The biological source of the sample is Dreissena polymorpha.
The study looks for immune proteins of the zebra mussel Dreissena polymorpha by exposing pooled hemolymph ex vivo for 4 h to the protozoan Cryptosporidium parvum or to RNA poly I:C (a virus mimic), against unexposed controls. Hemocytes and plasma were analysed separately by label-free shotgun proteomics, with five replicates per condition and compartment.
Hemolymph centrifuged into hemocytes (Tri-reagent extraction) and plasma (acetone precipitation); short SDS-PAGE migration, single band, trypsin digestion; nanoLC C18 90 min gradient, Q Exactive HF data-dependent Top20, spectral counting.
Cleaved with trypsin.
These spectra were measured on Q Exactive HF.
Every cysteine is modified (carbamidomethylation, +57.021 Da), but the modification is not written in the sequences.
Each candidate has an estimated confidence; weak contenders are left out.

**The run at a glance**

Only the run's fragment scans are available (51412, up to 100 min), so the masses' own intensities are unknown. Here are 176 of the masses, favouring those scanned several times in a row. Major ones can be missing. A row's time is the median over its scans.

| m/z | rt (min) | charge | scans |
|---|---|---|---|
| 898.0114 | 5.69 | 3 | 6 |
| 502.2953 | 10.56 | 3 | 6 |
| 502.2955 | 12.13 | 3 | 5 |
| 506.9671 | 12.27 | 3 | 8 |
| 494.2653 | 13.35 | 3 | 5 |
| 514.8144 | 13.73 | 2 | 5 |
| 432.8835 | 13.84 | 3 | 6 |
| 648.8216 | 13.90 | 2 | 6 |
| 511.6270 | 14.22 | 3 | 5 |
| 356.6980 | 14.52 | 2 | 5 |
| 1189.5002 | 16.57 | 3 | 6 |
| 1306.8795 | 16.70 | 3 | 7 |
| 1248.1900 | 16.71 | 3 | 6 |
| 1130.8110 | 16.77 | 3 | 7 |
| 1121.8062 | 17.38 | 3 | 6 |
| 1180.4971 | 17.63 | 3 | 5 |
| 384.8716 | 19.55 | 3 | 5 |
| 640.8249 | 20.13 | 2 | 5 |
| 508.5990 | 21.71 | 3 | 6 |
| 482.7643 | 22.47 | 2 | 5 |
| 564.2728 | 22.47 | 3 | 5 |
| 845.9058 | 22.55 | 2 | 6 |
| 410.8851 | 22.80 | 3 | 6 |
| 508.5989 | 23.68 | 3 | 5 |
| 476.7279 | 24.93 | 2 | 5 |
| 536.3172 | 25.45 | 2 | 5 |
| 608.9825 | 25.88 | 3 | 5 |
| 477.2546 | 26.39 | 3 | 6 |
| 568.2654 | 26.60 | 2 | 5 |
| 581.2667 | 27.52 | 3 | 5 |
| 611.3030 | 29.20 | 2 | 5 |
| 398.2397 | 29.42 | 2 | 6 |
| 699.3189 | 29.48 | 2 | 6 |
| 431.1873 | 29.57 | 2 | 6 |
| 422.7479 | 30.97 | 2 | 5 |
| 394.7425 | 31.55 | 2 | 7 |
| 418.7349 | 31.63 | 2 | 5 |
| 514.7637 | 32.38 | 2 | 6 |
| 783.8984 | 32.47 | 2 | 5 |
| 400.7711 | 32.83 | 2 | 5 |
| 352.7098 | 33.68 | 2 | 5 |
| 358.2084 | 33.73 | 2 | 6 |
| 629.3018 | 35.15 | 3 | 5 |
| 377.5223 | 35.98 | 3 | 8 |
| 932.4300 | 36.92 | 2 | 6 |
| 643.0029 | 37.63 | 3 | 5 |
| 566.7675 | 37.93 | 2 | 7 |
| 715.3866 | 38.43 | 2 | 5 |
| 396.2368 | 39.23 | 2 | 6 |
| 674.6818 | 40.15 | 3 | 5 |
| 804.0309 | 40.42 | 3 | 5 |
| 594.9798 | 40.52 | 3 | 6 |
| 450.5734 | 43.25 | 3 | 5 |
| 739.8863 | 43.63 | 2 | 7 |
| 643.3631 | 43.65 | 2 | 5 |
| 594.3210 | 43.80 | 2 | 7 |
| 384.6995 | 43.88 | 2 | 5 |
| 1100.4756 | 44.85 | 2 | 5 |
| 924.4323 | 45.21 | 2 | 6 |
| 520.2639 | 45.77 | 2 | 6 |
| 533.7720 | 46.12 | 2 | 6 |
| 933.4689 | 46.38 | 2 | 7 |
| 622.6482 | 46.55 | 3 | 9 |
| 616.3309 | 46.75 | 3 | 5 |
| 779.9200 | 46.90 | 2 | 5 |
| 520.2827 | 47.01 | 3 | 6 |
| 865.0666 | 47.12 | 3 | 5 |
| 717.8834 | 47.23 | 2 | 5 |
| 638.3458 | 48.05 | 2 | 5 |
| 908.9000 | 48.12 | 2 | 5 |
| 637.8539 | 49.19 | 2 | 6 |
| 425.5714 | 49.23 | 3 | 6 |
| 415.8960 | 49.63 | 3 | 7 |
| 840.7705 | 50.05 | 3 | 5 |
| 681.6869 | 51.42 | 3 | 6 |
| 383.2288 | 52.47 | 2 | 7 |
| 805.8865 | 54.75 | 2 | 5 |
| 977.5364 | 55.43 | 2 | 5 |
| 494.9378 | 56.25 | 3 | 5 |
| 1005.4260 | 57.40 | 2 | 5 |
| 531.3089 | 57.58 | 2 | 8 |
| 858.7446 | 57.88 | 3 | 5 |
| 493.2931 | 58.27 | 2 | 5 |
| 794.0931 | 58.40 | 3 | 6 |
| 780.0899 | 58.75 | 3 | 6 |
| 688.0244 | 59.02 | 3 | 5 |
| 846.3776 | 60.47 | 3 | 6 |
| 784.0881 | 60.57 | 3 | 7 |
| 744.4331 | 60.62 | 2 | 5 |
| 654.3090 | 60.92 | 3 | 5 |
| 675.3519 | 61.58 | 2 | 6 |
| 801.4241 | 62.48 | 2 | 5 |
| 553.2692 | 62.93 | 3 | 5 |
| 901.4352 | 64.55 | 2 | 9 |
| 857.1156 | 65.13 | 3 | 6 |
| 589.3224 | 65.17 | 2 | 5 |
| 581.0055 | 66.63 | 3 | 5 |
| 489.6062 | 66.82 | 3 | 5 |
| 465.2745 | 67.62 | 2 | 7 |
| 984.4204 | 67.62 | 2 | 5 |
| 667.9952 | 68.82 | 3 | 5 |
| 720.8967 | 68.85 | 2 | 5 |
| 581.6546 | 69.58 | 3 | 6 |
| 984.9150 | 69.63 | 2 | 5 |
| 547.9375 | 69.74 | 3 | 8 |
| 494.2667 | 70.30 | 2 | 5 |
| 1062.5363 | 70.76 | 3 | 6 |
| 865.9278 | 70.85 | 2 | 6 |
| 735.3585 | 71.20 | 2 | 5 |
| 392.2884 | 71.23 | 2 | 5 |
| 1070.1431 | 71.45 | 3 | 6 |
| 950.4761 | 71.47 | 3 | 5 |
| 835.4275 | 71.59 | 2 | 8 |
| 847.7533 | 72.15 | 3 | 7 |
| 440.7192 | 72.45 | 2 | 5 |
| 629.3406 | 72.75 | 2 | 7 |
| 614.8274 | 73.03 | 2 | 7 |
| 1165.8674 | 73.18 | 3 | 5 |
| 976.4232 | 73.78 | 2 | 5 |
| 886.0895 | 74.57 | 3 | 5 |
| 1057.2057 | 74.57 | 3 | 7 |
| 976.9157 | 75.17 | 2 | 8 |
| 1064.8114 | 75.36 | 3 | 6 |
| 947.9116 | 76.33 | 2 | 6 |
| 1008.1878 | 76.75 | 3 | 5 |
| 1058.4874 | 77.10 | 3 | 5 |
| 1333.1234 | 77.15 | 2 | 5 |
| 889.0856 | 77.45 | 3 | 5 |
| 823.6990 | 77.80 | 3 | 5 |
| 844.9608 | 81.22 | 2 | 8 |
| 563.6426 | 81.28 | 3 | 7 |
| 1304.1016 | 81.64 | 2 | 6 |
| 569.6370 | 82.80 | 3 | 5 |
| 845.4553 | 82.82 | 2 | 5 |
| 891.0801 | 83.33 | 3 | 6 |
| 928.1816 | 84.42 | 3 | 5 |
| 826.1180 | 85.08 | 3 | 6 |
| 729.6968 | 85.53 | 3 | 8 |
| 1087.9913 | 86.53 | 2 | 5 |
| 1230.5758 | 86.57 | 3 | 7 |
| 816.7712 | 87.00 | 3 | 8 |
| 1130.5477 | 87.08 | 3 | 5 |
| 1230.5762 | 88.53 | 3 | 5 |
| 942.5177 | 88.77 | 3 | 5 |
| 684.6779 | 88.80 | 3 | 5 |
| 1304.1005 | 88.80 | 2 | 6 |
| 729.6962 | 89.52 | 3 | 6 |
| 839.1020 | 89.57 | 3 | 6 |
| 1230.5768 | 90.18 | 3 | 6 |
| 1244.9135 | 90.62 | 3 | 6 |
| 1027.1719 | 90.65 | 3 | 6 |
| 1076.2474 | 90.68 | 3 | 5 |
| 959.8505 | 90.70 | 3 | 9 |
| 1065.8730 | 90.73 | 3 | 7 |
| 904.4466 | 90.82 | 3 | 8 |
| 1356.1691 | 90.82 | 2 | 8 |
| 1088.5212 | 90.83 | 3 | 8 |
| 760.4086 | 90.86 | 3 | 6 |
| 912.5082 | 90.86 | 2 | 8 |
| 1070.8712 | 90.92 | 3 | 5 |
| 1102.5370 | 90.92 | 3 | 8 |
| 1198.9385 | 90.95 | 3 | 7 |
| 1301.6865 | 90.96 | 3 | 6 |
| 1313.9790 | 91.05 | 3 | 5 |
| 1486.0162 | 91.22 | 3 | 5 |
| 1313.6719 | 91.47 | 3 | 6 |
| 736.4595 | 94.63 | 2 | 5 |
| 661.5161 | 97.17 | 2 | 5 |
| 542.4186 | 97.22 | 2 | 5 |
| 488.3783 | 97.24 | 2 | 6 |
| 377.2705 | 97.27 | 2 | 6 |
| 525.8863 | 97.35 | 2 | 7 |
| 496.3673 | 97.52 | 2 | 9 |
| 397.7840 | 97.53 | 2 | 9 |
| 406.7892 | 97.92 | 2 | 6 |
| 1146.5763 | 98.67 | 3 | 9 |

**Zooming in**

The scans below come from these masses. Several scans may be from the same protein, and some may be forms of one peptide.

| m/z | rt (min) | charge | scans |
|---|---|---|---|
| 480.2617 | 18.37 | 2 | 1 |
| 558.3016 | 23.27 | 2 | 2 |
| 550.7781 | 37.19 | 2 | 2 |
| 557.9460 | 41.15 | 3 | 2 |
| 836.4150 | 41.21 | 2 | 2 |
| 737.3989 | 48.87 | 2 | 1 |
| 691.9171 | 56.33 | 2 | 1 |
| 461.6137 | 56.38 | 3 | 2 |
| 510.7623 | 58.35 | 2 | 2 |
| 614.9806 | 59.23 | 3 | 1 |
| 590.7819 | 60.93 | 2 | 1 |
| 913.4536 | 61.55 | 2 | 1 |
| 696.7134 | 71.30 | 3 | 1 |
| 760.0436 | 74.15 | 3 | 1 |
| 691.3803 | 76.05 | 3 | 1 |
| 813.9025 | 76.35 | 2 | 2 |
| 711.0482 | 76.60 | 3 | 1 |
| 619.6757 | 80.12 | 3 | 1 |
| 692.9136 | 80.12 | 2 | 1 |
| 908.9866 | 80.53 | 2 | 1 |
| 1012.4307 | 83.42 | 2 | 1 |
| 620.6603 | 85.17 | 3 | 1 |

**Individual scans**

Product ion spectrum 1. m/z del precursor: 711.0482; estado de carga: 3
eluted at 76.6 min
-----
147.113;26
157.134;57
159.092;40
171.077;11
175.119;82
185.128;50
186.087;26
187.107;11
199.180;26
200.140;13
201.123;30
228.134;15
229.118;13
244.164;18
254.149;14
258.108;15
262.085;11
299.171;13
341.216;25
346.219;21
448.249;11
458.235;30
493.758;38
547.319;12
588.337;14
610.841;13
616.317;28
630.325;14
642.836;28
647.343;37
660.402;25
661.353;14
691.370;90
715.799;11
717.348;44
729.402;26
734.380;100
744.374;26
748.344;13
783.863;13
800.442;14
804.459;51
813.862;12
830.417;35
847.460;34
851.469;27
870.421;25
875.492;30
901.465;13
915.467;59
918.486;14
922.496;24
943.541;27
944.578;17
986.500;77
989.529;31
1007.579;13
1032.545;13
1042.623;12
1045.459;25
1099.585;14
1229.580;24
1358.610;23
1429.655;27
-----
Rank 1: VRM(+15.99)NVLADALNAISTAEK(+43.01)R
Conf.: 90%
Assigned peaks: y1 = 175.119; ADA internal = 258.108; ALN internal = 299.171; y2 = 346.219; b8++ = 458.235; b9++ = 493.758; b5 = 616.317; y5-NH3 = 630.325; b12++ = 642.836; y5 = 647.343; y6-NH3 = 717.348; b6 = 729.402; y6 = 734.380; b7 = 800.442; y7-NH3 = 830.417; y7 = 847.460; b8-CH4SO = 851.469; y8-NH3 = 901.465; b8 = 915.467; y8 = 918.486; b9 = 986.500; y9 = 1032.545; b10 = 1099.585

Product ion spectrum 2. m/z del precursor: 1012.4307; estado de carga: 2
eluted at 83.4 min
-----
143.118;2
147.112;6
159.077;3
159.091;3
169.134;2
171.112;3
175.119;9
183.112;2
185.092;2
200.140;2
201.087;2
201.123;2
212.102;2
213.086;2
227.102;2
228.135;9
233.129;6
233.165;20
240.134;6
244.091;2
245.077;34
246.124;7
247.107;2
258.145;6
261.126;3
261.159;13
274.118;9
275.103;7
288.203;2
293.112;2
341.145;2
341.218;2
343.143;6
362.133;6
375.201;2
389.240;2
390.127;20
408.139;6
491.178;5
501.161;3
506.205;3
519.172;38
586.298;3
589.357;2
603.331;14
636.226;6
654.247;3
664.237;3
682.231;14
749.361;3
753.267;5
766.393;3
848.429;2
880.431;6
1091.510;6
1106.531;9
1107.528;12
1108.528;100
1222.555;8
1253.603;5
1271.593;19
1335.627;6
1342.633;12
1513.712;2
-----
Rank 1: (-17.03)-QYDEYAYPMNYPSMLR
Conf.: 99%
Assigned peaks: y1 = 175.119; PS internal = 185.092; DE internal = 245.077; a2 = 247.107; b2 = 275.103; y2 = 288.203; EY internal = 293.112; PMN internal = 343.143; a3 = 362.133; b3 = 390.127; YDE internal = 408.139; a4 = 491.178; b4-H2O = 501.161; YPMN internal = 506.205; b4 = 519.172; y5-NH3 = 586.298; y5 = 603.331; b5 = 682.231; y6-NH3 = 749.361; b6 = 753.267; y6 = 766.393; y7 = 880.431; y9-NH3 = 1091.510; y9 = 1108.528; y10 = 1271.593; y11 = 1342.633

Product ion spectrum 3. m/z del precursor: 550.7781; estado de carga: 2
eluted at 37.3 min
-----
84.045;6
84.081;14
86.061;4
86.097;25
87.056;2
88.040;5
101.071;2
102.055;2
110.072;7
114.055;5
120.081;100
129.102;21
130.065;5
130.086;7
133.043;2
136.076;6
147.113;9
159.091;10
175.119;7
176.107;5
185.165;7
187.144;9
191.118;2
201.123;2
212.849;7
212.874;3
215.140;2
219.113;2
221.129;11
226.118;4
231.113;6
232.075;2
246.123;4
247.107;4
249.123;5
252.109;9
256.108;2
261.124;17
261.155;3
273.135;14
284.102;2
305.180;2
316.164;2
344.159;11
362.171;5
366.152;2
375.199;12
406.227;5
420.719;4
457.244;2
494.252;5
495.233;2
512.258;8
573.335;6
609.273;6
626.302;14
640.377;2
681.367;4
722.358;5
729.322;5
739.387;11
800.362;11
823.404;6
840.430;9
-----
Rank 1: (+42.01)-AFTINHNNK
Conf.: 99%
Assigned peaks: immonium K-NH3 = 84.081; a1 = 86.061; immonium L/I = 86.097; immonium N = 87.056; immonium H = 110.072; b1 = 114.055; immonium F = 120.081; y1-H2O = 129.102; y1-NH3 = 130.086; y1 = 147.113; TI-CO internal = 187.144; TI internal = 215.140; FT-CO internal = 221.129; FT-H2O internal = 231.113; FT internal = 249.123; NH internal = 252.109; b2 = 261.124; y2 = 261.155; b3-H2O = 344.159; b3 = 362.171; NHN internal = 366.152; y3 = 375.199; y7++ = 420.719; b4-H2O = 457.244; y8++ = 494.252; y4-NH3 = 495.233; y4 = 512.258; y5-NH3 = 609.273; y5 = 626.302; y6-NH3 = 722.358; y6 = 739.387; y7-NH3 = 823.404; y7 = 840.430

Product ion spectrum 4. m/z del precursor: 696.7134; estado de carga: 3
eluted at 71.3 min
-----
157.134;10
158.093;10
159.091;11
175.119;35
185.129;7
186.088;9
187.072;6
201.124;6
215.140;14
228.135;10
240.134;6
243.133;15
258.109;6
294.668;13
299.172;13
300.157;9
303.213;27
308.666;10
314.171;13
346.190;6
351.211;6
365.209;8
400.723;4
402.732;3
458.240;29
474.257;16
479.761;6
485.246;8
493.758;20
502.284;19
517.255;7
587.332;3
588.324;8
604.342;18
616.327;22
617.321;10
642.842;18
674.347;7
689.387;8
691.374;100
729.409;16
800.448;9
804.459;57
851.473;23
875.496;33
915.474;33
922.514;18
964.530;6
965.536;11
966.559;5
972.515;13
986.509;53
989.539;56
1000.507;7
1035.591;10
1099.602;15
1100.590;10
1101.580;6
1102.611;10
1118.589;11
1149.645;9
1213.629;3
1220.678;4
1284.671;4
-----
Against scan 1, the neutral mass is about 43.00 Da lighter. Shared peaks include that scan's b7, b8, b8++, b9, b9++, b10, b12++ and y1. Moved by the same mass: that scan's y2 to 303.213, y5 to 604.342, y6 to 691.374, y7 to 804.459, y8 to 875.496.
Rank 1: VRM(+15.99)NVLADALNAISTAEKR
Conf.: 99%
Assigned peaks: LA-CO internal = 157.134; y1-NH3 = 158.093; y1 = 175.119; LA internal = 185.129; NA internal = 186.088; AD internal = 187.072; IS internal = 201.124; LN internal = 228.135; ADA internal = 258.109; ALN internal = 299.172; b5-NH3++ = 300.157; y2 = 303.213; b5++ = 308.666; y6++ = 346.190; b6++ = 365.209; b7++ = 400.723; y7++ = 402.732; b8++ = 458.240; b9-NH3++ = 485.246; b9++ = 493.758; b4 = 517.255; y11++ = 587.332; y5 = 604.342; b5 = 616.327; b12++ = 642.842; y6-NH3 = 674.347; y6 = 691.374; b6 = 729.409; b7 = 800.448; y7 = 804.459; b8-CH4SO = 851.473; y8 = 875.496; b8 = 915.474; b9-CH4SO = 922.514; y9-NH3 = 972.515; b9 = 986.509; y9 = 989.539; b10-CH4SO = 1035.591; b10 = 1099.602; y10 = 1102.611; b11-CH4SO = 1149.645; b11 = 1213.629; b12-CH4SO = 1220.678; b12 = 1284.671

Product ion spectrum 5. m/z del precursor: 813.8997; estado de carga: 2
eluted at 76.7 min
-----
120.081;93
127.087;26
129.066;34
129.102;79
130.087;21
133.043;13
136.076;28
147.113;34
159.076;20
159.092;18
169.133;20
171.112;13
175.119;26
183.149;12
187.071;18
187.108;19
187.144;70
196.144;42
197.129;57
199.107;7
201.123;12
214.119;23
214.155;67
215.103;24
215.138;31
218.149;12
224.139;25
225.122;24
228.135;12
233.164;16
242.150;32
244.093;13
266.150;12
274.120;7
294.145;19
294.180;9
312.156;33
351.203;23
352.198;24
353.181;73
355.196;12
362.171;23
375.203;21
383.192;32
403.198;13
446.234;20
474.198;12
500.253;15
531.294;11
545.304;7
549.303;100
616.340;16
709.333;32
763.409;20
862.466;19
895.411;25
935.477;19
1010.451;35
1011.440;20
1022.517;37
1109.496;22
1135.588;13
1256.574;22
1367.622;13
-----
Rank 1: TGEGFLCVFAVNNAK
Conf.: 99%
Assigned peaks: immonium F = 120.081; y1-H2O = 129.102; y1-NH3 = 130.087; immonium C(cam) = 133.043; y1 = 147.113; b2 = 159.076; y2-NH3 = 201.123; y2 = 218.149; GEG internal = 244.093; y4 = 446.234; b5-H2O = 474.198; y5 = 545.304; y6 = 616.340; y7 = 763.409; y9 = 1022.517; y10 = 1135.588
Looks chimeric with: QIQFVDWCPTGFK, charge 2, m/z 813.39; its peaks: b2 = 242.150; y2 = 294.180; y3 = 351.203; y5 = 549.303; y6 = 709.333; y7 = 895.411; y10 = 1256.574

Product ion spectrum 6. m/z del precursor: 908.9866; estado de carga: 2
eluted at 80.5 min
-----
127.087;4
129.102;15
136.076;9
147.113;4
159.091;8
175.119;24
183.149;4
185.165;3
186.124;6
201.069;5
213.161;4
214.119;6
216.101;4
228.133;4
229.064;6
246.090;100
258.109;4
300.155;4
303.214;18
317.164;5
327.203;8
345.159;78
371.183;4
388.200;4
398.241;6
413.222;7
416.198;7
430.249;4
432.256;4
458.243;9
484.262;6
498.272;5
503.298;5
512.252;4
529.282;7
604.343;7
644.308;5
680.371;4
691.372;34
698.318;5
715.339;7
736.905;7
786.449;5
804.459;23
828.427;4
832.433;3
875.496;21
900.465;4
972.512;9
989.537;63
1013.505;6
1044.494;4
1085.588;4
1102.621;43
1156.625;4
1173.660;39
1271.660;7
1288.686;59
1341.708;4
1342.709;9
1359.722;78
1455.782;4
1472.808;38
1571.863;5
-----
Compared with scan 4, the neutral mass is about 271.16 Da lighter. Recurring here: scan 4's y1, y2, y5, y6, y7, y8, y9 and y10. Moved by the same mass: scan 4's b4 to 246.090 (b2 here), b5 to 345.159 (b3 here), b6 to 458.243 (b4 here), b7 to 529.282 (b5 here), b8 to 644.308 (b6 here).
Rank 1: MNVLADALNAISTAEKR
Conf.: 99%
Assigned peaks: y1 = 175.119; VL-CO internal = 185.165; NV-CO internal = 186.124; VL internal = 213.161; NV internal = 214.119; LN internal = 228.133; b2-NH3 = 229.064; b2 = 246.090; ADA internal = 258.109; LAD internal = 300.155; y2 = 303.214; a3 = 317.164; NVL internal = 327.203; b3 = 345.159; NVLA internal = 398.241; a4 = 430.249; y3 = 432.256; b4 = 458.243; y4 = 503.298; b5-NH3 = 512.252; b5 = 529.282; y5 = 604.343; b6 = 644.308; y13++ = 680.371; y6 = 691.372; b7-NH3 = 698.318; b7 = 715.339; y14++ = 736.905; y15++ = 786.449; y7 = 804.459; b8 = 828.427; y8 = 875.496; p-NH3++ = 900.465; y9-NH3 = 972.512; y9 = 989.537; b10 = 1013.505; y10-NH3 = 1085.588; y10 = 1102.621; y11-NH3 = 1156.625; y11 = 1173.660; y12-NH3 = 1271.660; y12 = 1288.686; y13-H2O = 1341.708; y13 = 1359.722; y14-NH3 = 1455.782; y14 = 1472.808; y15 = 1571.863

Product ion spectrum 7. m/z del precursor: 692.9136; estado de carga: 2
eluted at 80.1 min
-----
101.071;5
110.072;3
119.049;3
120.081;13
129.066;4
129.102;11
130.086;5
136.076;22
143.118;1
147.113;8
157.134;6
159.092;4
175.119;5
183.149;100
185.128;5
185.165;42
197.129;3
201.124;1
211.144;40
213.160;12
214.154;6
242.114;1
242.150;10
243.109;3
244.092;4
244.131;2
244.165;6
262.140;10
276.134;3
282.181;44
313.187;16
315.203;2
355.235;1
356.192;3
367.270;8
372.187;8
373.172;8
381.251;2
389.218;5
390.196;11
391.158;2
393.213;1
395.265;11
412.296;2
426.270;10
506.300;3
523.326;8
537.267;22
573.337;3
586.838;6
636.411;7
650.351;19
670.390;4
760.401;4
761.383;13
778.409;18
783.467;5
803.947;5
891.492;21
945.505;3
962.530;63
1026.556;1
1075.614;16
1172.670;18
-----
Rank 1: IVPIAIQLFQDK
Conf.: 99%
Assigned peaks: immonium Q = 101.071; immonium F = 120.081; y1-H2O = 129.102; y1-NH3 = 130.086; y1 = 147.113; IA-CO internal = 157.134; PI-CO internal = 183.149; IA internal = 185.128; a2 = 185.165; VP internal = 197.129; PI internal = 211.144; b2 = 213.160; IQ-CO internal = 214.154; IQ internal = 242.150; QD internal = 244.092; y2-H2O = 244.131; y2 = 262.140; FQ internal = 276.134; PIA internal = 282.181; AIQ internal = 313.187; IQL internal = 355.235; y3-H2O = 372.187; y3-NH3 = 373.172; VPIA internal = 381.251; QLF internal = 389.218; y3 = 390.196; PIAI internal = 395.265; IAIQ internal = 426.270; PIAIQ internal = 523.326; y4 = 537.267; y10++ = 586.838; PIAIQL internal = 636.411; y5 = 650.351; y6-H2O = 760.401; y6-NH3 = 761.383; y6 = 778.409; y7 = 891.492; y8-NH3 = 945.505; y8 = 962.530; y9 = 1075.614; y10 = 1172.670

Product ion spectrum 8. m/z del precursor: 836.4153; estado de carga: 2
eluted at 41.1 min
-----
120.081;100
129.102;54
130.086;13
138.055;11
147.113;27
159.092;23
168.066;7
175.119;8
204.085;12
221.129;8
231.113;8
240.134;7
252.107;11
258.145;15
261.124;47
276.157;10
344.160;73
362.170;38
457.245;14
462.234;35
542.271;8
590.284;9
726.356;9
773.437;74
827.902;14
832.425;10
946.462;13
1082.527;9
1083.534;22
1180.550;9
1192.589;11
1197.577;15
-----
Compared with scan 3, the neutral mass is about 571.27 Da heavier. Recurring here: scan 3's b2, b3 and y1. Shifted by that mass: scan 3's y2 to 832.425 (y6 here), y3 to 946.462 (y7 here), y4 to 1083.534 (y8 here), y5 to 1197.577 (y9 here).
Rank 1: (+42.01)-AFTINHNNKQWEK
Conf.: 99%
Assigned peaks: immonium F = 120.081; y1-H2O = 129.102; y1-NH3 = 130.086; y1 = 147.113; immonium W = 159.092; NH internal = 252.107; y2-H2O = 258.145; b2 = 261.124; y2 = 276.157; b3-H2O = 344.160; b3 = 362.170; b4-H2O = 457.245; y3 = 462.234; y8++ = 542.271; y4 = 590.284; b6 = 726.356; p-NH3++ = 827.902; y6 = 832.425; y7 = 946.462; b9 = 1082.527; y8 = 1083.534; y9-NH3 = 1180.550; b10-H2O = 1192.589; y9 = 1197.577

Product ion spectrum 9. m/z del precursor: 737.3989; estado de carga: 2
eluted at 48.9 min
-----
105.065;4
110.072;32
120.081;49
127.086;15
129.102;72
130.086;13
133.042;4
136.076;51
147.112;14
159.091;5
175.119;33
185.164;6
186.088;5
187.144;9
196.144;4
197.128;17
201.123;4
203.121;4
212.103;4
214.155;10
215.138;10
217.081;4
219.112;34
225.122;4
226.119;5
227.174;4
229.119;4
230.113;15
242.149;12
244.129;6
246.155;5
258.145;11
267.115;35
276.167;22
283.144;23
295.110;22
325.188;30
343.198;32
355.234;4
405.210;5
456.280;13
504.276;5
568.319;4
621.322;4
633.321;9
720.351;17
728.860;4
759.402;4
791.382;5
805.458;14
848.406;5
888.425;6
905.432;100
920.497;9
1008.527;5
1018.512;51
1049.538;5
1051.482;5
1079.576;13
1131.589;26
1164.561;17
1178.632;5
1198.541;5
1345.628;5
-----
Rank 1: ITQLLGQSEVETR
Conf.: 99%
Assigned peaks: y1 = 175.119; a2 = 187.144; b2-H2O = 197.128; b2 = 215.138; y2 = 276.167; b3-H2O = 325.188; b3 = 343.198; QLL internal = 355.234; y3 = 405.210; b4 = 456.280; y4 = 504.276; y11-H2O++ = 621.322; y5 = 633.321; y6 = 720.351; y7 = 848.406; y8 = 905.432; y9 = 1018.512; y10 = 1131.589

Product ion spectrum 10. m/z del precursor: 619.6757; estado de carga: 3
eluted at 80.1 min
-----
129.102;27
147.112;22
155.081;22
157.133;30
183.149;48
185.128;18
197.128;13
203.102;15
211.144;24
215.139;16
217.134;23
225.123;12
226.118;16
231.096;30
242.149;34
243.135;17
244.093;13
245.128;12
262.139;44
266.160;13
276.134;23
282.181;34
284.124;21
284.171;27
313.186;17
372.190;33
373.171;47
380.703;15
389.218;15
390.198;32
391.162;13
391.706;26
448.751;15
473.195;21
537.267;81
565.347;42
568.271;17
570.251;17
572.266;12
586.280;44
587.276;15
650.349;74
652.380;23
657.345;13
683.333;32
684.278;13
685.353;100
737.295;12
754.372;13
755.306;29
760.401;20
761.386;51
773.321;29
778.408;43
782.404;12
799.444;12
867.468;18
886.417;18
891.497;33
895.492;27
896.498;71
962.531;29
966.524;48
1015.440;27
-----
Relative to scan 7, this peptide measures about 472.19 Da heavier. Recurring here: that scan's y1, y2, y3, y4, y5, y6, y7 and y8. Moved by the same mass: that scan's b2 to 685.353 (b6 here).
Rank 1: N(+0.98)DNKIVPIAIQLFQDK
Conf.: 80%
Close rivals: NDN(+0.98)KIVPIAIQLFQDK, probability 15%
Assigned peaks, assuming the first: y1-H2O = 129.102; y1 = 147.112; IA-CO internal = 157.133; PI-CO internal = 183.149; IA internal = 185.128; VP internal = 197.128; PI internal = 211.144; IQ internal = 242.149; QD internal = 244.093; y2 = 262.139; FQ internal = 276.134; PIA internal = 282.181; AIQ internal = 313.186; y3-H2O = 372.190; y3-NH3 = 373.171; y6-H2O++ = 380.703; QLF internal = 389.218; y3 = 390.198; FQD internal = 391.162; b7++ = 391.706; b4 = 473.195; y4 = 537.267; b5-H2O = 568.271; b5 = 586.280; y5 = 650.349; b6 = 685.353; y6-H2O = 760.401; y6-NH3 = 761.386; y6 = 778.408; b7 = 782.404; y7 = 891.497; b8 = 895.492; y8 = 962.531; b9 = 966.524

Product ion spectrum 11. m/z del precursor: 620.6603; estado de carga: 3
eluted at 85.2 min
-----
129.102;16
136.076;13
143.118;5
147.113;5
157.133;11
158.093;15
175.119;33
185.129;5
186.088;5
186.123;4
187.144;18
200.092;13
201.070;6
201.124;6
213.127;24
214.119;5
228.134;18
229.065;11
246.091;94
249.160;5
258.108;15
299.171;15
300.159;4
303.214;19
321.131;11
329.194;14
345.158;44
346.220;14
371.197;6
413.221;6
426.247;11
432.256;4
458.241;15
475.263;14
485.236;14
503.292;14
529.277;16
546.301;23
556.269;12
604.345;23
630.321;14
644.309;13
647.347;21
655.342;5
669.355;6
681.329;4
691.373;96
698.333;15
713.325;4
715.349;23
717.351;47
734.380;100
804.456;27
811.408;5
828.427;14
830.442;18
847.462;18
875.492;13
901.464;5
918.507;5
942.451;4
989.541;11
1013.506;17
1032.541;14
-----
Against scan 6, this peptide measures about 43.00 Da heavier. Shared peaks include that scan's b3, b4, b5, b6, b7, b8, b10 and y1. Shifted by that mass: that scan's y2 to 346.220, y3 to 475.263, y4 to 546.301, y5 to 647.347, y6 to 734.380.
Rank 1: MNVLADALNAISTAEK(+43.01)R
Conf.: 90%
Assigned peaks: LA-CO internal = 157.133; y1-NH3 = 158.093; y1 = 175.119; LA internal = 185.129; NA internal = 186.088; NV-CO internal = 186.123; IS internal = 201.124; NV internal = 214.119; LN internal = 228.134; b2-NH3 = 229.065; b2 = 246.091; ADA internal = 258.108; ALN internal = 299.171; y2-NH3 = 329.194; b3 = 345.158; y2 = 346.220; b4 = 458.241; y3 = 475.263; b5 = 529.277; y4 = 546.301; y5-NH3 = 630.321; b6 = 644.309; y5 = 647.347; b7 = 715.349; y6-NH3 = 717.351; y6 = 734.380; b8-NH3 = 811.408; b8 = 828.427; y7-NH3 = 830.442; y7 = 847.462; y8-NH3 = 901.464; y8 = 918.507; b10 = 1013.506; y9 = 1032.541

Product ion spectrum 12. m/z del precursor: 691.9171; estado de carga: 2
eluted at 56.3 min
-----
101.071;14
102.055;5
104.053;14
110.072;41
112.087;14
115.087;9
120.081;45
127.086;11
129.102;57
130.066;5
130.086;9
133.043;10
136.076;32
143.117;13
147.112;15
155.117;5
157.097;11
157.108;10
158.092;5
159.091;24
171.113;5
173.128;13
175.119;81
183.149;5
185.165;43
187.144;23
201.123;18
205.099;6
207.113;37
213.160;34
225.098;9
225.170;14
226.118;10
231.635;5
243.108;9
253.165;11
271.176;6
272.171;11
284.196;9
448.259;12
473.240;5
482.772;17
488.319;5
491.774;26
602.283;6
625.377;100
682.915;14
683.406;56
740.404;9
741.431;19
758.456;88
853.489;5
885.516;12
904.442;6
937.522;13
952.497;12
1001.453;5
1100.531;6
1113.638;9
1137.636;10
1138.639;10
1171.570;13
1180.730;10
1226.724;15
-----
Rank 1: RLFIIDHSILR
Conf.: 99%
Assigned peaks: immonium H = 110.072; immonium R-NH3 = 112.087; immonium F = 120.081; y1-H2O = 157.108; y1-NH3 = 158.092; SI-CO internal = 173.128; y1 = 175.119; SI internal = 201.123; HS internal = 225.098; b2-NH3 = 253.165; y2-NH3 = 271.176; b7++ = 448.259; b8-H2O++ = 482.772; y4 = 488.319; b8++ = 491.774; y5 = 625.377; p-H2O++ = 682.915; p-NH3++ = 683.406; y6 = 740.404; b6-NH3 = 741.431; b6 = 758.456; y7 = 853.489; y9 = 1113.638; y10 = 1226.724
Looks chimeric with: LVAVDNAVEYYK, charge 2, m/z 692.36; its peaks: y1 = 147.112; b2 = 213.160; b3 = 284.196; y3 = 473.240; y4 = 602.283; y8 = 1001.453; y9 = 1100.531

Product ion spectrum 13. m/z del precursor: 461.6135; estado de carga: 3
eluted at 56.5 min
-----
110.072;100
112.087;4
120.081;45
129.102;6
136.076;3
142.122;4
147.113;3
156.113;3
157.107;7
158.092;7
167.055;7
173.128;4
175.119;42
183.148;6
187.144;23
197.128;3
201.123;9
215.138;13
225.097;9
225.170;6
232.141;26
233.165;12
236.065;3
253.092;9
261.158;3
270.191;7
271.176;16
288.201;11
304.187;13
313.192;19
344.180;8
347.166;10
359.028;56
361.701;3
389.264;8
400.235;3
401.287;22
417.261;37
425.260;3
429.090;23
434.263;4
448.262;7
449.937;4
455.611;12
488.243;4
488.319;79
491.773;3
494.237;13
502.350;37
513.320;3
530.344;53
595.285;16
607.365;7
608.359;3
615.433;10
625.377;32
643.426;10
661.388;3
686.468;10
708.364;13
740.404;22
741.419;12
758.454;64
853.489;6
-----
The same neutral mass as scan 12, in a different charge state and at about the same time. Recurring here: that scan's b6, b7++, b8++, y1, y4, y5, y6 and y7.
Rank 1: RLFIIDHSILR
Conf.: 99%
Assigned peaks: immonium H = 110.072; immonium R-NH3 = 112.087; immonium F = 120.081; y1-H2O = 157.107; y1-NH3 = 158.092; SI-CO internal = 173.128; y1 = 175.119; SI internal = 201.123; HS internal = 225.097; LF-CO internal = 233.165; DH internal = 253.092; LF internal = 261.158; b2 = 270.191; y2-NH3 = 271.176; y2 = 288.201; y5-H2O++ = 304.187; y5++ = 313.192; y6-H2O++ = 361.701; a3 = 389.264; b3-NH3 = 400.235; y3 = 401.287; b3 = 417.261; b7++ = 448.262; p-H2O+++ = 455.611; y4 = 488.319; b8++ = 491.773; a4 = 502.350; b4-NH3 = 513.320; b4 = 530.344; y5-H2O = 607.365; a5 = 615.433; y5 = 625.377; b5 = 643.426; y6 = 740.404; b6 = 758.454; y7 = 853.489

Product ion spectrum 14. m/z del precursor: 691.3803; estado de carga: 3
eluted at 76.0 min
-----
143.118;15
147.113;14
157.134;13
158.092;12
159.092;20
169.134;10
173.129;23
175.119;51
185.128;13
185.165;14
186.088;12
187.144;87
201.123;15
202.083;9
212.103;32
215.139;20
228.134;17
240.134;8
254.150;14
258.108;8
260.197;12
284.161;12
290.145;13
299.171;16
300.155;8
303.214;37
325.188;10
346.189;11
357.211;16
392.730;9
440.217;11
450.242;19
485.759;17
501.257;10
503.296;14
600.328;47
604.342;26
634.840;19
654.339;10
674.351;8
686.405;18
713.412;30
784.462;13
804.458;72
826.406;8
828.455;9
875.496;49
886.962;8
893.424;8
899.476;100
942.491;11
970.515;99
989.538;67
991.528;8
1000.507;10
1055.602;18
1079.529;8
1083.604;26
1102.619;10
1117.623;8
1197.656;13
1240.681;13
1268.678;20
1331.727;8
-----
Compared with scan 4, this peptide measures about 16.00 Da lighter. The peaks in common include scan 4's y1, y2, y5, y6++, y7, y8, y9 and y10. Moved by the same mass, divided by the ion's charge: that scan's b4 to 501.257, b5 to 600.328, b6 to 713.412, b6++ to 357.211, b7++ to 392.730.
Rank 1: VRMNVLADALNAISTAEKR
Conf.: 99%
Assigned peaks: LA-CO internal = 157.134; y1-NH3 = 158.092; IS-CO internal = 173.129; y1 = 175.119; LA internal = 185.128; NA internal = 186.088; IS internal = 201.123; LN internal = 228.134; ADA internal = 258.108; ALN internal = 299.171; LAD internal = 300.155; y2 = 303.214; y6++ = 346.189; b6++ = 357.211; b7++ = 392.730; b8++ = 450.242; b9++ = 485.759; b4 = 501.257; y4 = 503.296; b5 = 600.328; y5 = 604.342; b12++ = 634.840; y6-NH3 = 674.351; b6 = 713.412; y7 = 804.458; y8 = 875.496; b8 = 899.476; b9 = 970.515; y9 = 989.538; a10 = 1055.602; b10 = 1083.604; y10 = 1102.619; b11 = 1197.656; a12 = 1240.681; b12 = 1268.678

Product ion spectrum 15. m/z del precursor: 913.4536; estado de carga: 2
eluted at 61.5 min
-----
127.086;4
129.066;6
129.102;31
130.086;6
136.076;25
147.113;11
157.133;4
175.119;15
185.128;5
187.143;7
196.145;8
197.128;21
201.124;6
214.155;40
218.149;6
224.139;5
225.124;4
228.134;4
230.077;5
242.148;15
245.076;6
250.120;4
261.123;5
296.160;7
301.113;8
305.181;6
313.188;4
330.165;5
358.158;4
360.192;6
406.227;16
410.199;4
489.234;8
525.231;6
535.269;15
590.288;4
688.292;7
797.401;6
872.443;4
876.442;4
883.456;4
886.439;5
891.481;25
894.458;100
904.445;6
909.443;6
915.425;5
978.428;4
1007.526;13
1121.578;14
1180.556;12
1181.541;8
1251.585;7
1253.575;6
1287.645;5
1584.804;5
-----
Rank 1: QIADNYNIPYVETSAK
Conf.: 99%
Assigned peaks: y1-H2O = 129.102; y1-NH3 = 130.086; immonium Y = 136.076; y1 = 147.113; IA-CO internal = 157.133; IA internal = 185.128; y2-NH3 = 201.124; a2 = 214.155; y2 = 218.149; b2-H2O = 224.139; b2-NH3 = 225.124; NI internal = 228.134; DN internal = 230.077; b2 = 242.148; PY internal = 261.123; b3-NH3 = 296.160; ADN internal = 301.113; y3 = 305.181; b3 = 313.188; VET internal = 330.165; PYV internal = 360.192; y4 = 406.227; b4-H2O = 410.199; PYVE internal = 489.234; b5-NH3 = 525.231; y5 = 535.269; b6-NH3 = 688.292; y7 = 797.401; y8-H2O = 876.442; y8 = 894.458; p-H2O++ = 904.445; b8-NH3 = 915.425; y9 = 1007.526; y10 = 1121.578

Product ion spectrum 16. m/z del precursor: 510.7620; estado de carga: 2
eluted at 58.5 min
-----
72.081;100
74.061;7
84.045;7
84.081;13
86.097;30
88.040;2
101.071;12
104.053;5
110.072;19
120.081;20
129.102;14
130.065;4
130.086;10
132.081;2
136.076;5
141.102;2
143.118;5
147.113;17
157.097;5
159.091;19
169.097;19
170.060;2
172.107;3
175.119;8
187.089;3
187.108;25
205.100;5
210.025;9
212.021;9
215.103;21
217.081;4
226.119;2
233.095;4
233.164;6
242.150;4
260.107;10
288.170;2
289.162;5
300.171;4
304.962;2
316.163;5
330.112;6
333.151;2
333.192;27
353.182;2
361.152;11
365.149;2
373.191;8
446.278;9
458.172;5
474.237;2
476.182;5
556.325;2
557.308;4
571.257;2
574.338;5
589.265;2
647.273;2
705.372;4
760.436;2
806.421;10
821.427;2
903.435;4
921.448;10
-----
Rank 1: VDTMQLWK
Conf.: 99%
Assigned peaks: immonium V = 72.081; immonium T = 74.061; immonium Q-NH3 = 84.045; immonium K-NH3 = 84.081; immonium L/I = 86.097; immonium D = 88.040; immonium Q = 101.071; immonium M = 104.053; y1-H2O = 129.102; y1-NH3 = 130.086; y1 = 147.113; immonium W = 159.091; a2 = 187.108; TM-CO internal = 205.100; b2 = 215.103; DT internal = 217.081; TM internal = 233.095; QL internal = 242.150; MQ internal = 260.107; LW internal = 300.171; y2-NH3 = 316.163; y2 = 333.192; TMQ internal = 361.152; MQL internal = 373.191; y3 = 446.278; TMQL internal = 474.237; DTMQ internal = 476.182; y4-H2O = 556.325; y4-NH3 = 557.308; y4 = 574.338; y5 = 705.372; y6 = 806.421; y7-H2O = 903.435; y7 = 921.448

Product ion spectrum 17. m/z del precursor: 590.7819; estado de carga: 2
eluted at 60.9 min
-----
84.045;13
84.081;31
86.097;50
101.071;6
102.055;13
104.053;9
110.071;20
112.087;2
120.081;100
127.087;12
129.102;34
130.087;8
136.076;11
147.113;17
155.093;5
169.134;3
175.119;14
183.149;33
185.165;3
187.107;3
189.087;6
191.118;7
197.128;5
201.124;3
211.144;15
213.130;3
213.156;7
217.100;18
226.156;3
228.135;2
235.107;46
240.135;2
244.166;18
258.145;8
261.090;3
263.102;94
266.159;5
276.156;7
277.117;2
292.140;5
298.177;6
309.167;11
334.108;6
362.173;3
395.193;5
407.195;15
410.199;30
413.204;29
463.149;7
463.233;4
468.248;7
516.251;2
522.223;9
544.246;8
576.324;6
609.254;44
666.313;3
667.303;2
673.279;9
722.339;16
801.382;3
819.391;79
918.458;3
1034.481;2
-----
Rank 1: FDVPISDMEK
Conf.: 99%
Assigned peaks: immonium E-H2O = 84.045; immonium K-NH3 = 84.081; immonium L/I = 86.097; immonium E = 102.055; immonium M = 104.053; immonium F = 120.081; y1-H2O = 129.102; y1-NH3 = 130.087; y1 = 147.113; VP-CO internal = 169.134; PI-CO internal = 183.149; VP internal = 197.128; IS internal = 201.124; PI internal = 211.144; a2 = 235.107; y2-H2O = 258.145; ME internal = 261.090; b2 = 263.102; y2 = 276.156; PIS internal = 298.177; SDM internal = 334.108; b3 = 362.173; y3 = 407.195; y7++ = 410.199; PISD internal = 413.204; SDME internal = 463.149; y4 = 522.223; PISDM internal = 544.246; y5 = 609.254; y6 = 722.339; y7-H2O = 801.382; y7 = 819.391; y8 = 918.458

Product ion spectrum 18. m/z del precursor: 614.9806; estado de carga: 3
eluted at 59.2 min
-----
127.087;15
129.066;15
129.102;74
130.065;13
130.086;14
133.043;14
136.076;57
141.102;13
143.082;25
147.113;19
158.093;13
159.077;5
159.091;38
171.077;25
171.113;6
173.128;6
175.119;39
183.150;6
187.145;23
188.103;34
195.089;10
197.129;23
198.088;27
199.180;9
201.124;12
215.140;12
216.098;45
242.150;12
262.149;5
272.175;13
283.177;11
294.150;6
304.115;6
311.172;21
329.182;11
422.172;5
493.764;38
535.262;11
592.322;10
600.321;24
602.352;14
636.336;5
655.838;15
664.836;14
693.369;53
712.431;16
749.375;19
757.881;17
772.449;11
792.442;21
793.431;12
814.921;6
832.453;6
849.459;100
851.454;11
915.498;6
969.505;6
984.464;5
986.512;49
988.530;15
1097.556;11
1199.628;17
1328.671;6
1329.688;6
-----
Rank 1: NTLWEGGVHGVGFVQSR
Conf.: 75%
Close rivals: another sequence or form, probability 25%
Assigned peaks: y1-NH3 = 158.093; immonium W = 159.091; y1 = 175.119; TL-CO internal = 187.145; a2 = 188.103; HG internal = 195.089; TL-H2O internal = 197.129; b2-H2O = 198.088; TL internal = 215.140; b2 = 216.098; y2 = 262.149; b3-H2O = 311.172; b3 = 329.182; y9++ = 493.764; y12++ = 600.321; y5 = 636.336; y13-H2O++ = 655.838; y13++ = 664.836; y6 = 693.369; y14-NH3++ = 749.375; y14++ = 757.881; y7 = 792.442; y8 = 849.459; y9-NH3 = 969.505; y9 = 986.512; y12 = 1199.628; y13 = 1328.671

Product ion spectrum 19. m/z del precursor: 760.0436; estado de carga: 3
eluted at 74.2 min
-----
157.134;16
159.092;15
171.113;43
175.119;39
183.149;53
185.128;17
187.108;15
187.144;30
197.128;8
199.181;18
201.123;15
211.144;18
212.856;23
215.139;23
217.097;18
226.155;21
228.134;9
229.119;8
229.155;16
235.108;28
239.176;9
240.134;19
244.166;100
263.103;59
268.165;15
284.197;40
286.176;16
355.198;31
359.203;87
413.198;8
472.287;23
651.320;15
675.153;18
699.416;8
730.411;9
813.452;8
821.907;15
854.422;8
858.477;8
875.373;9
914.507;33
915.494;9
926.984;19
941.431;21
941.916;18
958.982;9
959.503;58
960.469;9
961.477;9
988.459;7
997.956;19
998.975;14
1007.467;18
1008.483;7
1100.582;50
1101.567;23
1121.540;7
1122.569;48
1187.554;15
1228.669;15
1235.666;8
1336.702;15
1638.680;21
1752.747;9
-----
Rank 1: FDVPISDM(+15.99)EKWTNNLLPSR
Conf.: 99%
Assigned peaks: immonium W = 159.092; y1 = 175.119; y4-NH3++ = 228.134; a2 = 235.108; b2 = 263.103; y3 = 359.203; y4 = 472.287; y6 = 699.416; y7 = 813.452; y8 = 914.507; y16-CH4SO++ = 926.984; y16++ = 958.982; b16++ = 960.469; y9 = 1100.582; y10 = 1228.669

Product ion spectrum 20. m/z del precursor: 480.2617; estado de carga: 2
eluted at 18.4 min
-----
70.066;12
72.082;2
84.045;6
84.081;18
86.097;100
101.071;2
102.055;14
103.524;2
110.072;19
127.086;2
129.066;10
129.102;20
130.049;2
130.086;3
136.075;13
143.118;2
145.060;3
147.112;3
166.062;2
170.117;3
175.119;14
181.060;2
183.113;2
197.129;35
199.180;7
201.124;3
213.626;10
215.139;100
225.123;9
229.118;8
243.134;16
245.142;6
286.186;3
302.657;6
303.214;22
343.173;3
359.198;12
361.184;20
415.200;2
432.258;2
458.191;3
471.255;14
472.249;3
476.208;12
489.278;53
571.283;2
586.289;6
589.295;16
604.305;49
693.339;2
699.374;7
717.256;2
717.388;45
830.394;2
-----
Rank 1: EILDGERK
Conf.: 99%
Assigned peaks: immonium E-H2O = 84.045; immonium K-NH3 = 84.081; immonium L/I = 86.097; a1 = 102.055; y1-H2O = 129.102; y1-NH3 = 130.086; y1 = 147.112; LD-CO internal = 201.124; a2 = 215.139; b2-H2O = 225.123; LD internal = 229.118; b2 = 243.134; y4++ = 245.142; y2-NH3 = 286.186; y5++ = 302.657; y2 = 303.214; GER internal = 343.173; y6++ = 359.198; y3 = 432.258; p-H2O++ = 471.255; y4-NH3 = 472.249; y4 = 489.278; y5-H2O = 586.289; y5 = 604.305; y6-H2O = 699.374; y6 = 717.388

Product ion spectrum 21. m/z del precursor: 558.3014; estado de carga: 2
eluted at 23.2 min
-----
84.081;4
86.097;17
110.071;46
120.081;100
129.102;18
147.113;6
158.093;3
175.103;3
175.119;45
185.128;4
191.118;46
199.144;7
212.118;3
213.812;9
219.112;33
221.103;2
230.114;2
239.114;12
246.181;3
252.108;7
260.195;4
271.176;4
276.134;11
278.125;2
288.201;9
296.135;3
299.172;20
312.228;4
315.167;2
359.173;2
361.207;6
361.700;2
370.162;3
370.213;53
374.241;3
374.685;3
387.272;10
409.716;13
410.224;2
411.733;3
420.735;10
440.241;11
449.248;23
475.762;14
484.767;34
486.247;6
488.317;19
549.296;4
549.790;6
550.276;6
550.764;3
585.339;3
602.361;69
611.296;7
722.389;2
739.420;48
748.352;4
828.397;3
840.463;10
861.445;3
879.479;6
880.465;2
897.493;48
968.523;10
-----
Rank 1: FAGTHNTVIR
Conf.: 99%
Assigned peaks: immonium L/I = 86.097; immonium H = 110.071; immonium F = 120.081; y1-NH3 = 158.093; y1 = 175.119; a2 = 191.118; b2 = 219.112; TH-H2O internal = 221.103; AGT internal = 230.114; TH internal = 239.114; HN internal = 252.108; y2-NH3 = 271.176; b3 = 276.134; GTH-H2O internal = 278.125; y2 = 288.201; GTH internal = 296.135; NTV internal = 315.167; b4-H2O = 359.173; y6-H2O++ = 361.207; y6-NH3++ = 361.700; y6++ = 370.213; y3 = 387.272; y7-H2O++ = 411.733; y7++ = 420.735; y8-H2O++ = 440.241; y8++ = 449.248; y9-H2O++ = 475.762; y9++ = 484.767; y4 = 488.317; p-H2O++ = 549.296; p-NH3++ = 549.790; y5-NH3 = 585.339; y5 = 602.361; y6-NH3 = 722.389; y6 = 739.420; b8 = 828.397; y7 = 840.463; y8-H2O = 879.479; y8-NH3 = 880.465; y8 = 897.493; y9 = 968.523

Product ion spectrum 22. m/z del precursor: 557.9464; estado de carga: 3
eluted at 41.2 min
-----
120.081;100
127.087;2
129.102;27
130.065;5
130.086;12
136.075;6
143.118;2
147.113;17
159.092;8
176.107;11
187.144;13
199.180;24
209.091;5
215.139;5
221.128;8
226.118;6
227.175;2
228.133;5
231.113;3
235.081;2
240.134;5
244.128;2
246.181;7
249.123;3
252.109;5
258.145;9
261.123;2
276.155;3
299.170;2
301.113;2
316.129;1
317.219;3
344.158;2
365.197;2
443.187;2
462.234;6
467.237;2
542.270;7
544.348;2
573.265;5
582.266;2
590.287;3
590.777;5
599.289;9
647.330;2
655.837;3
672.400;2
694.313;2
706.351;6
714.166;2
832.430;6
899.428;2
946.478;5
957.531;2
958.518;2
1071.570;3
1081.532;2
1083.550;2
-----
Same neutral mass as scan 8, at another charge and at about the same time. Recurring here: that scan's y1, y2, y3, y4, y6, y7, y8 and y8++.
Rank 1: (+42.01)-AFTINHNNKQWEK
Conf.: 99%
Assigned peaks: immonium F = 120.081; y1-H2O = 129.102; y1-NH3 = 130.086; y1 = 147.113; immonium W = 159.092; TI-CO internal = 187.144; TI internal = 215.139; FT-CO internal = 221.128; IN internal = 228.133; FT-H2O internal = 231.113; FT internal = 249.123; NH internal = 252.109; y2-H2O = 258.145; b2 = 261.123; y2 = 276.155; WE internal = 316.129; b3-H2O = 344.158; y3 = 462.234; y8++ = 542.270; y4-NH3 = 573.265; y4 = 590.287; y9-NH3++ = 590.777; y9++ = 599.289; y10-NH3++ = 647.330; y10++ = 655.837; y11++ = 706.351; y6 = 832.430; y7 = 946.478; y8 = 1083.550

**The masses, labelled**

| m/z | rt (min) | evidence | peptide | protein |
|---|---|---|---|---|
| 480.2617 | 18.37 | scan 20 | EILDGERK | Lipoxygenase domain-containing protein (A0A9D4S276) |
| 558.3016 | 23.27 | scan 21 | FAGTHNTVIR | a variant or close relative of Lipoxygenase domain-containing protein (A0A9D4S276) |
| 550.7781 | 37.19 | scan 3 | (+42.01)-AFTINHNNK | Lipoxygenase domain-containing protein (A0A9D4S276) |
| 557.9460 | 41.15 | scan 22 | (+42.01)-AFTINHNNKQWEK | Lipoxygenase domain-containing protein (A0A9D4S276) |
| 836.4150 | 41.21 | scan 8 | (+42.01)-AFTINHNNKQWEK | Lipoxygenase domain-containing protein (A0A9D4S276) |
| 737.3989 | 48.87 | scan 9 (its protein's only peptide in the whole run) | ITQLLGQSEVETR | uridine/cytidine kinase (A0A9D4J9Y5) (rests on one peptide) |
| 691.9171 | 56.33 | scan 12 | RLFIIDHSILR | Lipoxygenase domain-containing protein (A0A9D4S276) |
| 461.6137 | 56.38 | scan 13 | RLFIIDHSILR | Lipoxygenase domain-containing protein (A0A9D4S276) |
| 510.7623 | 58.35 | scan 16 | VDTMQLWK | Lipoxygenase domain-containing protein (A0A9D4S276) |
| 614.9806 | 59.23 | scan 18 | NTLWEGGVHGVGFVQSR (uncertain) | - |
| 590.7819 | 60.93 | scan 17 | FDVPISDMEK | 40S ribosomal protein S15a (A0A9D4LNM8) |
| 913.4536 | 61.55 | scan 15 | QIADNYNIPYVETSAK | small monomeric GTPase (A0A9D4N0Y5) |
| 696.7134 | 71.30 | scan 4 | VRM(+15.99)NVLADALNAISTAEKR | 40S ribosomal protein S15a (A0A9D4LNM8) |
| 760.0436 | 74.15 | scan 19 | FDVPISDM(+15.99)EKWTNNLLPSR | 40S ribosomal protein S15a (A0A9D4LNM8) |
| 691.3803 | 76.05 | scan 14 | VRMNVLADALNAISTAEKR | 40S ribosomal protein S15a (A0A9D4LNM8) |
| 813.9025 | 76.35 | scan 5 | TGEGFLCVFAVNNAK | small monomeric GTPase (A0A9D4N0Y5) |
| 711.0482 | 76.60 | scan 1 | VRM(+15.99)NVLADALNAISTAEK(+43.01)R | 40S ribosomal protein S15a (A0A9D4LNM8) |
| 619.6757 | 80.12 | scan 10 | N(+0.98)DNKIVPIAIQLFQDK (site uncertain) | Lipoxygenase domain-containing protein (A0A9D4S276) |
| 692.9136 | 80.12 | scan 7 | IVPIAIQLFQDK | Lipoxygenase domain-containing protein (A0A9D4S276) |
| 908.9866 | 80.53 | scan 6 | MNVLADALNAISTAEKR | 40S ribosomal protein S15a (A0A9D4LNM8) |
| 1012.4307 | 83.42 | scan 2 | (-17.03)-QYDEYAYPMNYPSMLR | Lipoxygenase domain-containing protein (A0A9D4S276) |
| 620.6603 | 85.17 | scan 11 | MNVLADALNAISTAEK(+43.01)R | 40S ribosomal protein S15a (A0A9D4LNM8) |

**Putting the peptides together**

- Scans 1, 4, 6, 11, 14, 17 and 19: 4 peptides of 40S ribosomal protein S15a (DPMN_024297, A0A9D4LNM8). These scans cover residues 2-20 and 79-97 of its 130 residues.
- Scans 2, 3, 7, 8, 10, 12, 13, 16, 20, 21 and 22: 9 peptides of Lipoxygenase domain-containing protein (DPMN_013206, A0A9D4S276) or of its close relatives.
- Scans 5 and 15: 2 peptides of small monomeric GTPase (DPMN_009850, A0A9D4N0Y5). These scans cover residues 74-88 and 132-147 of its 184 residues.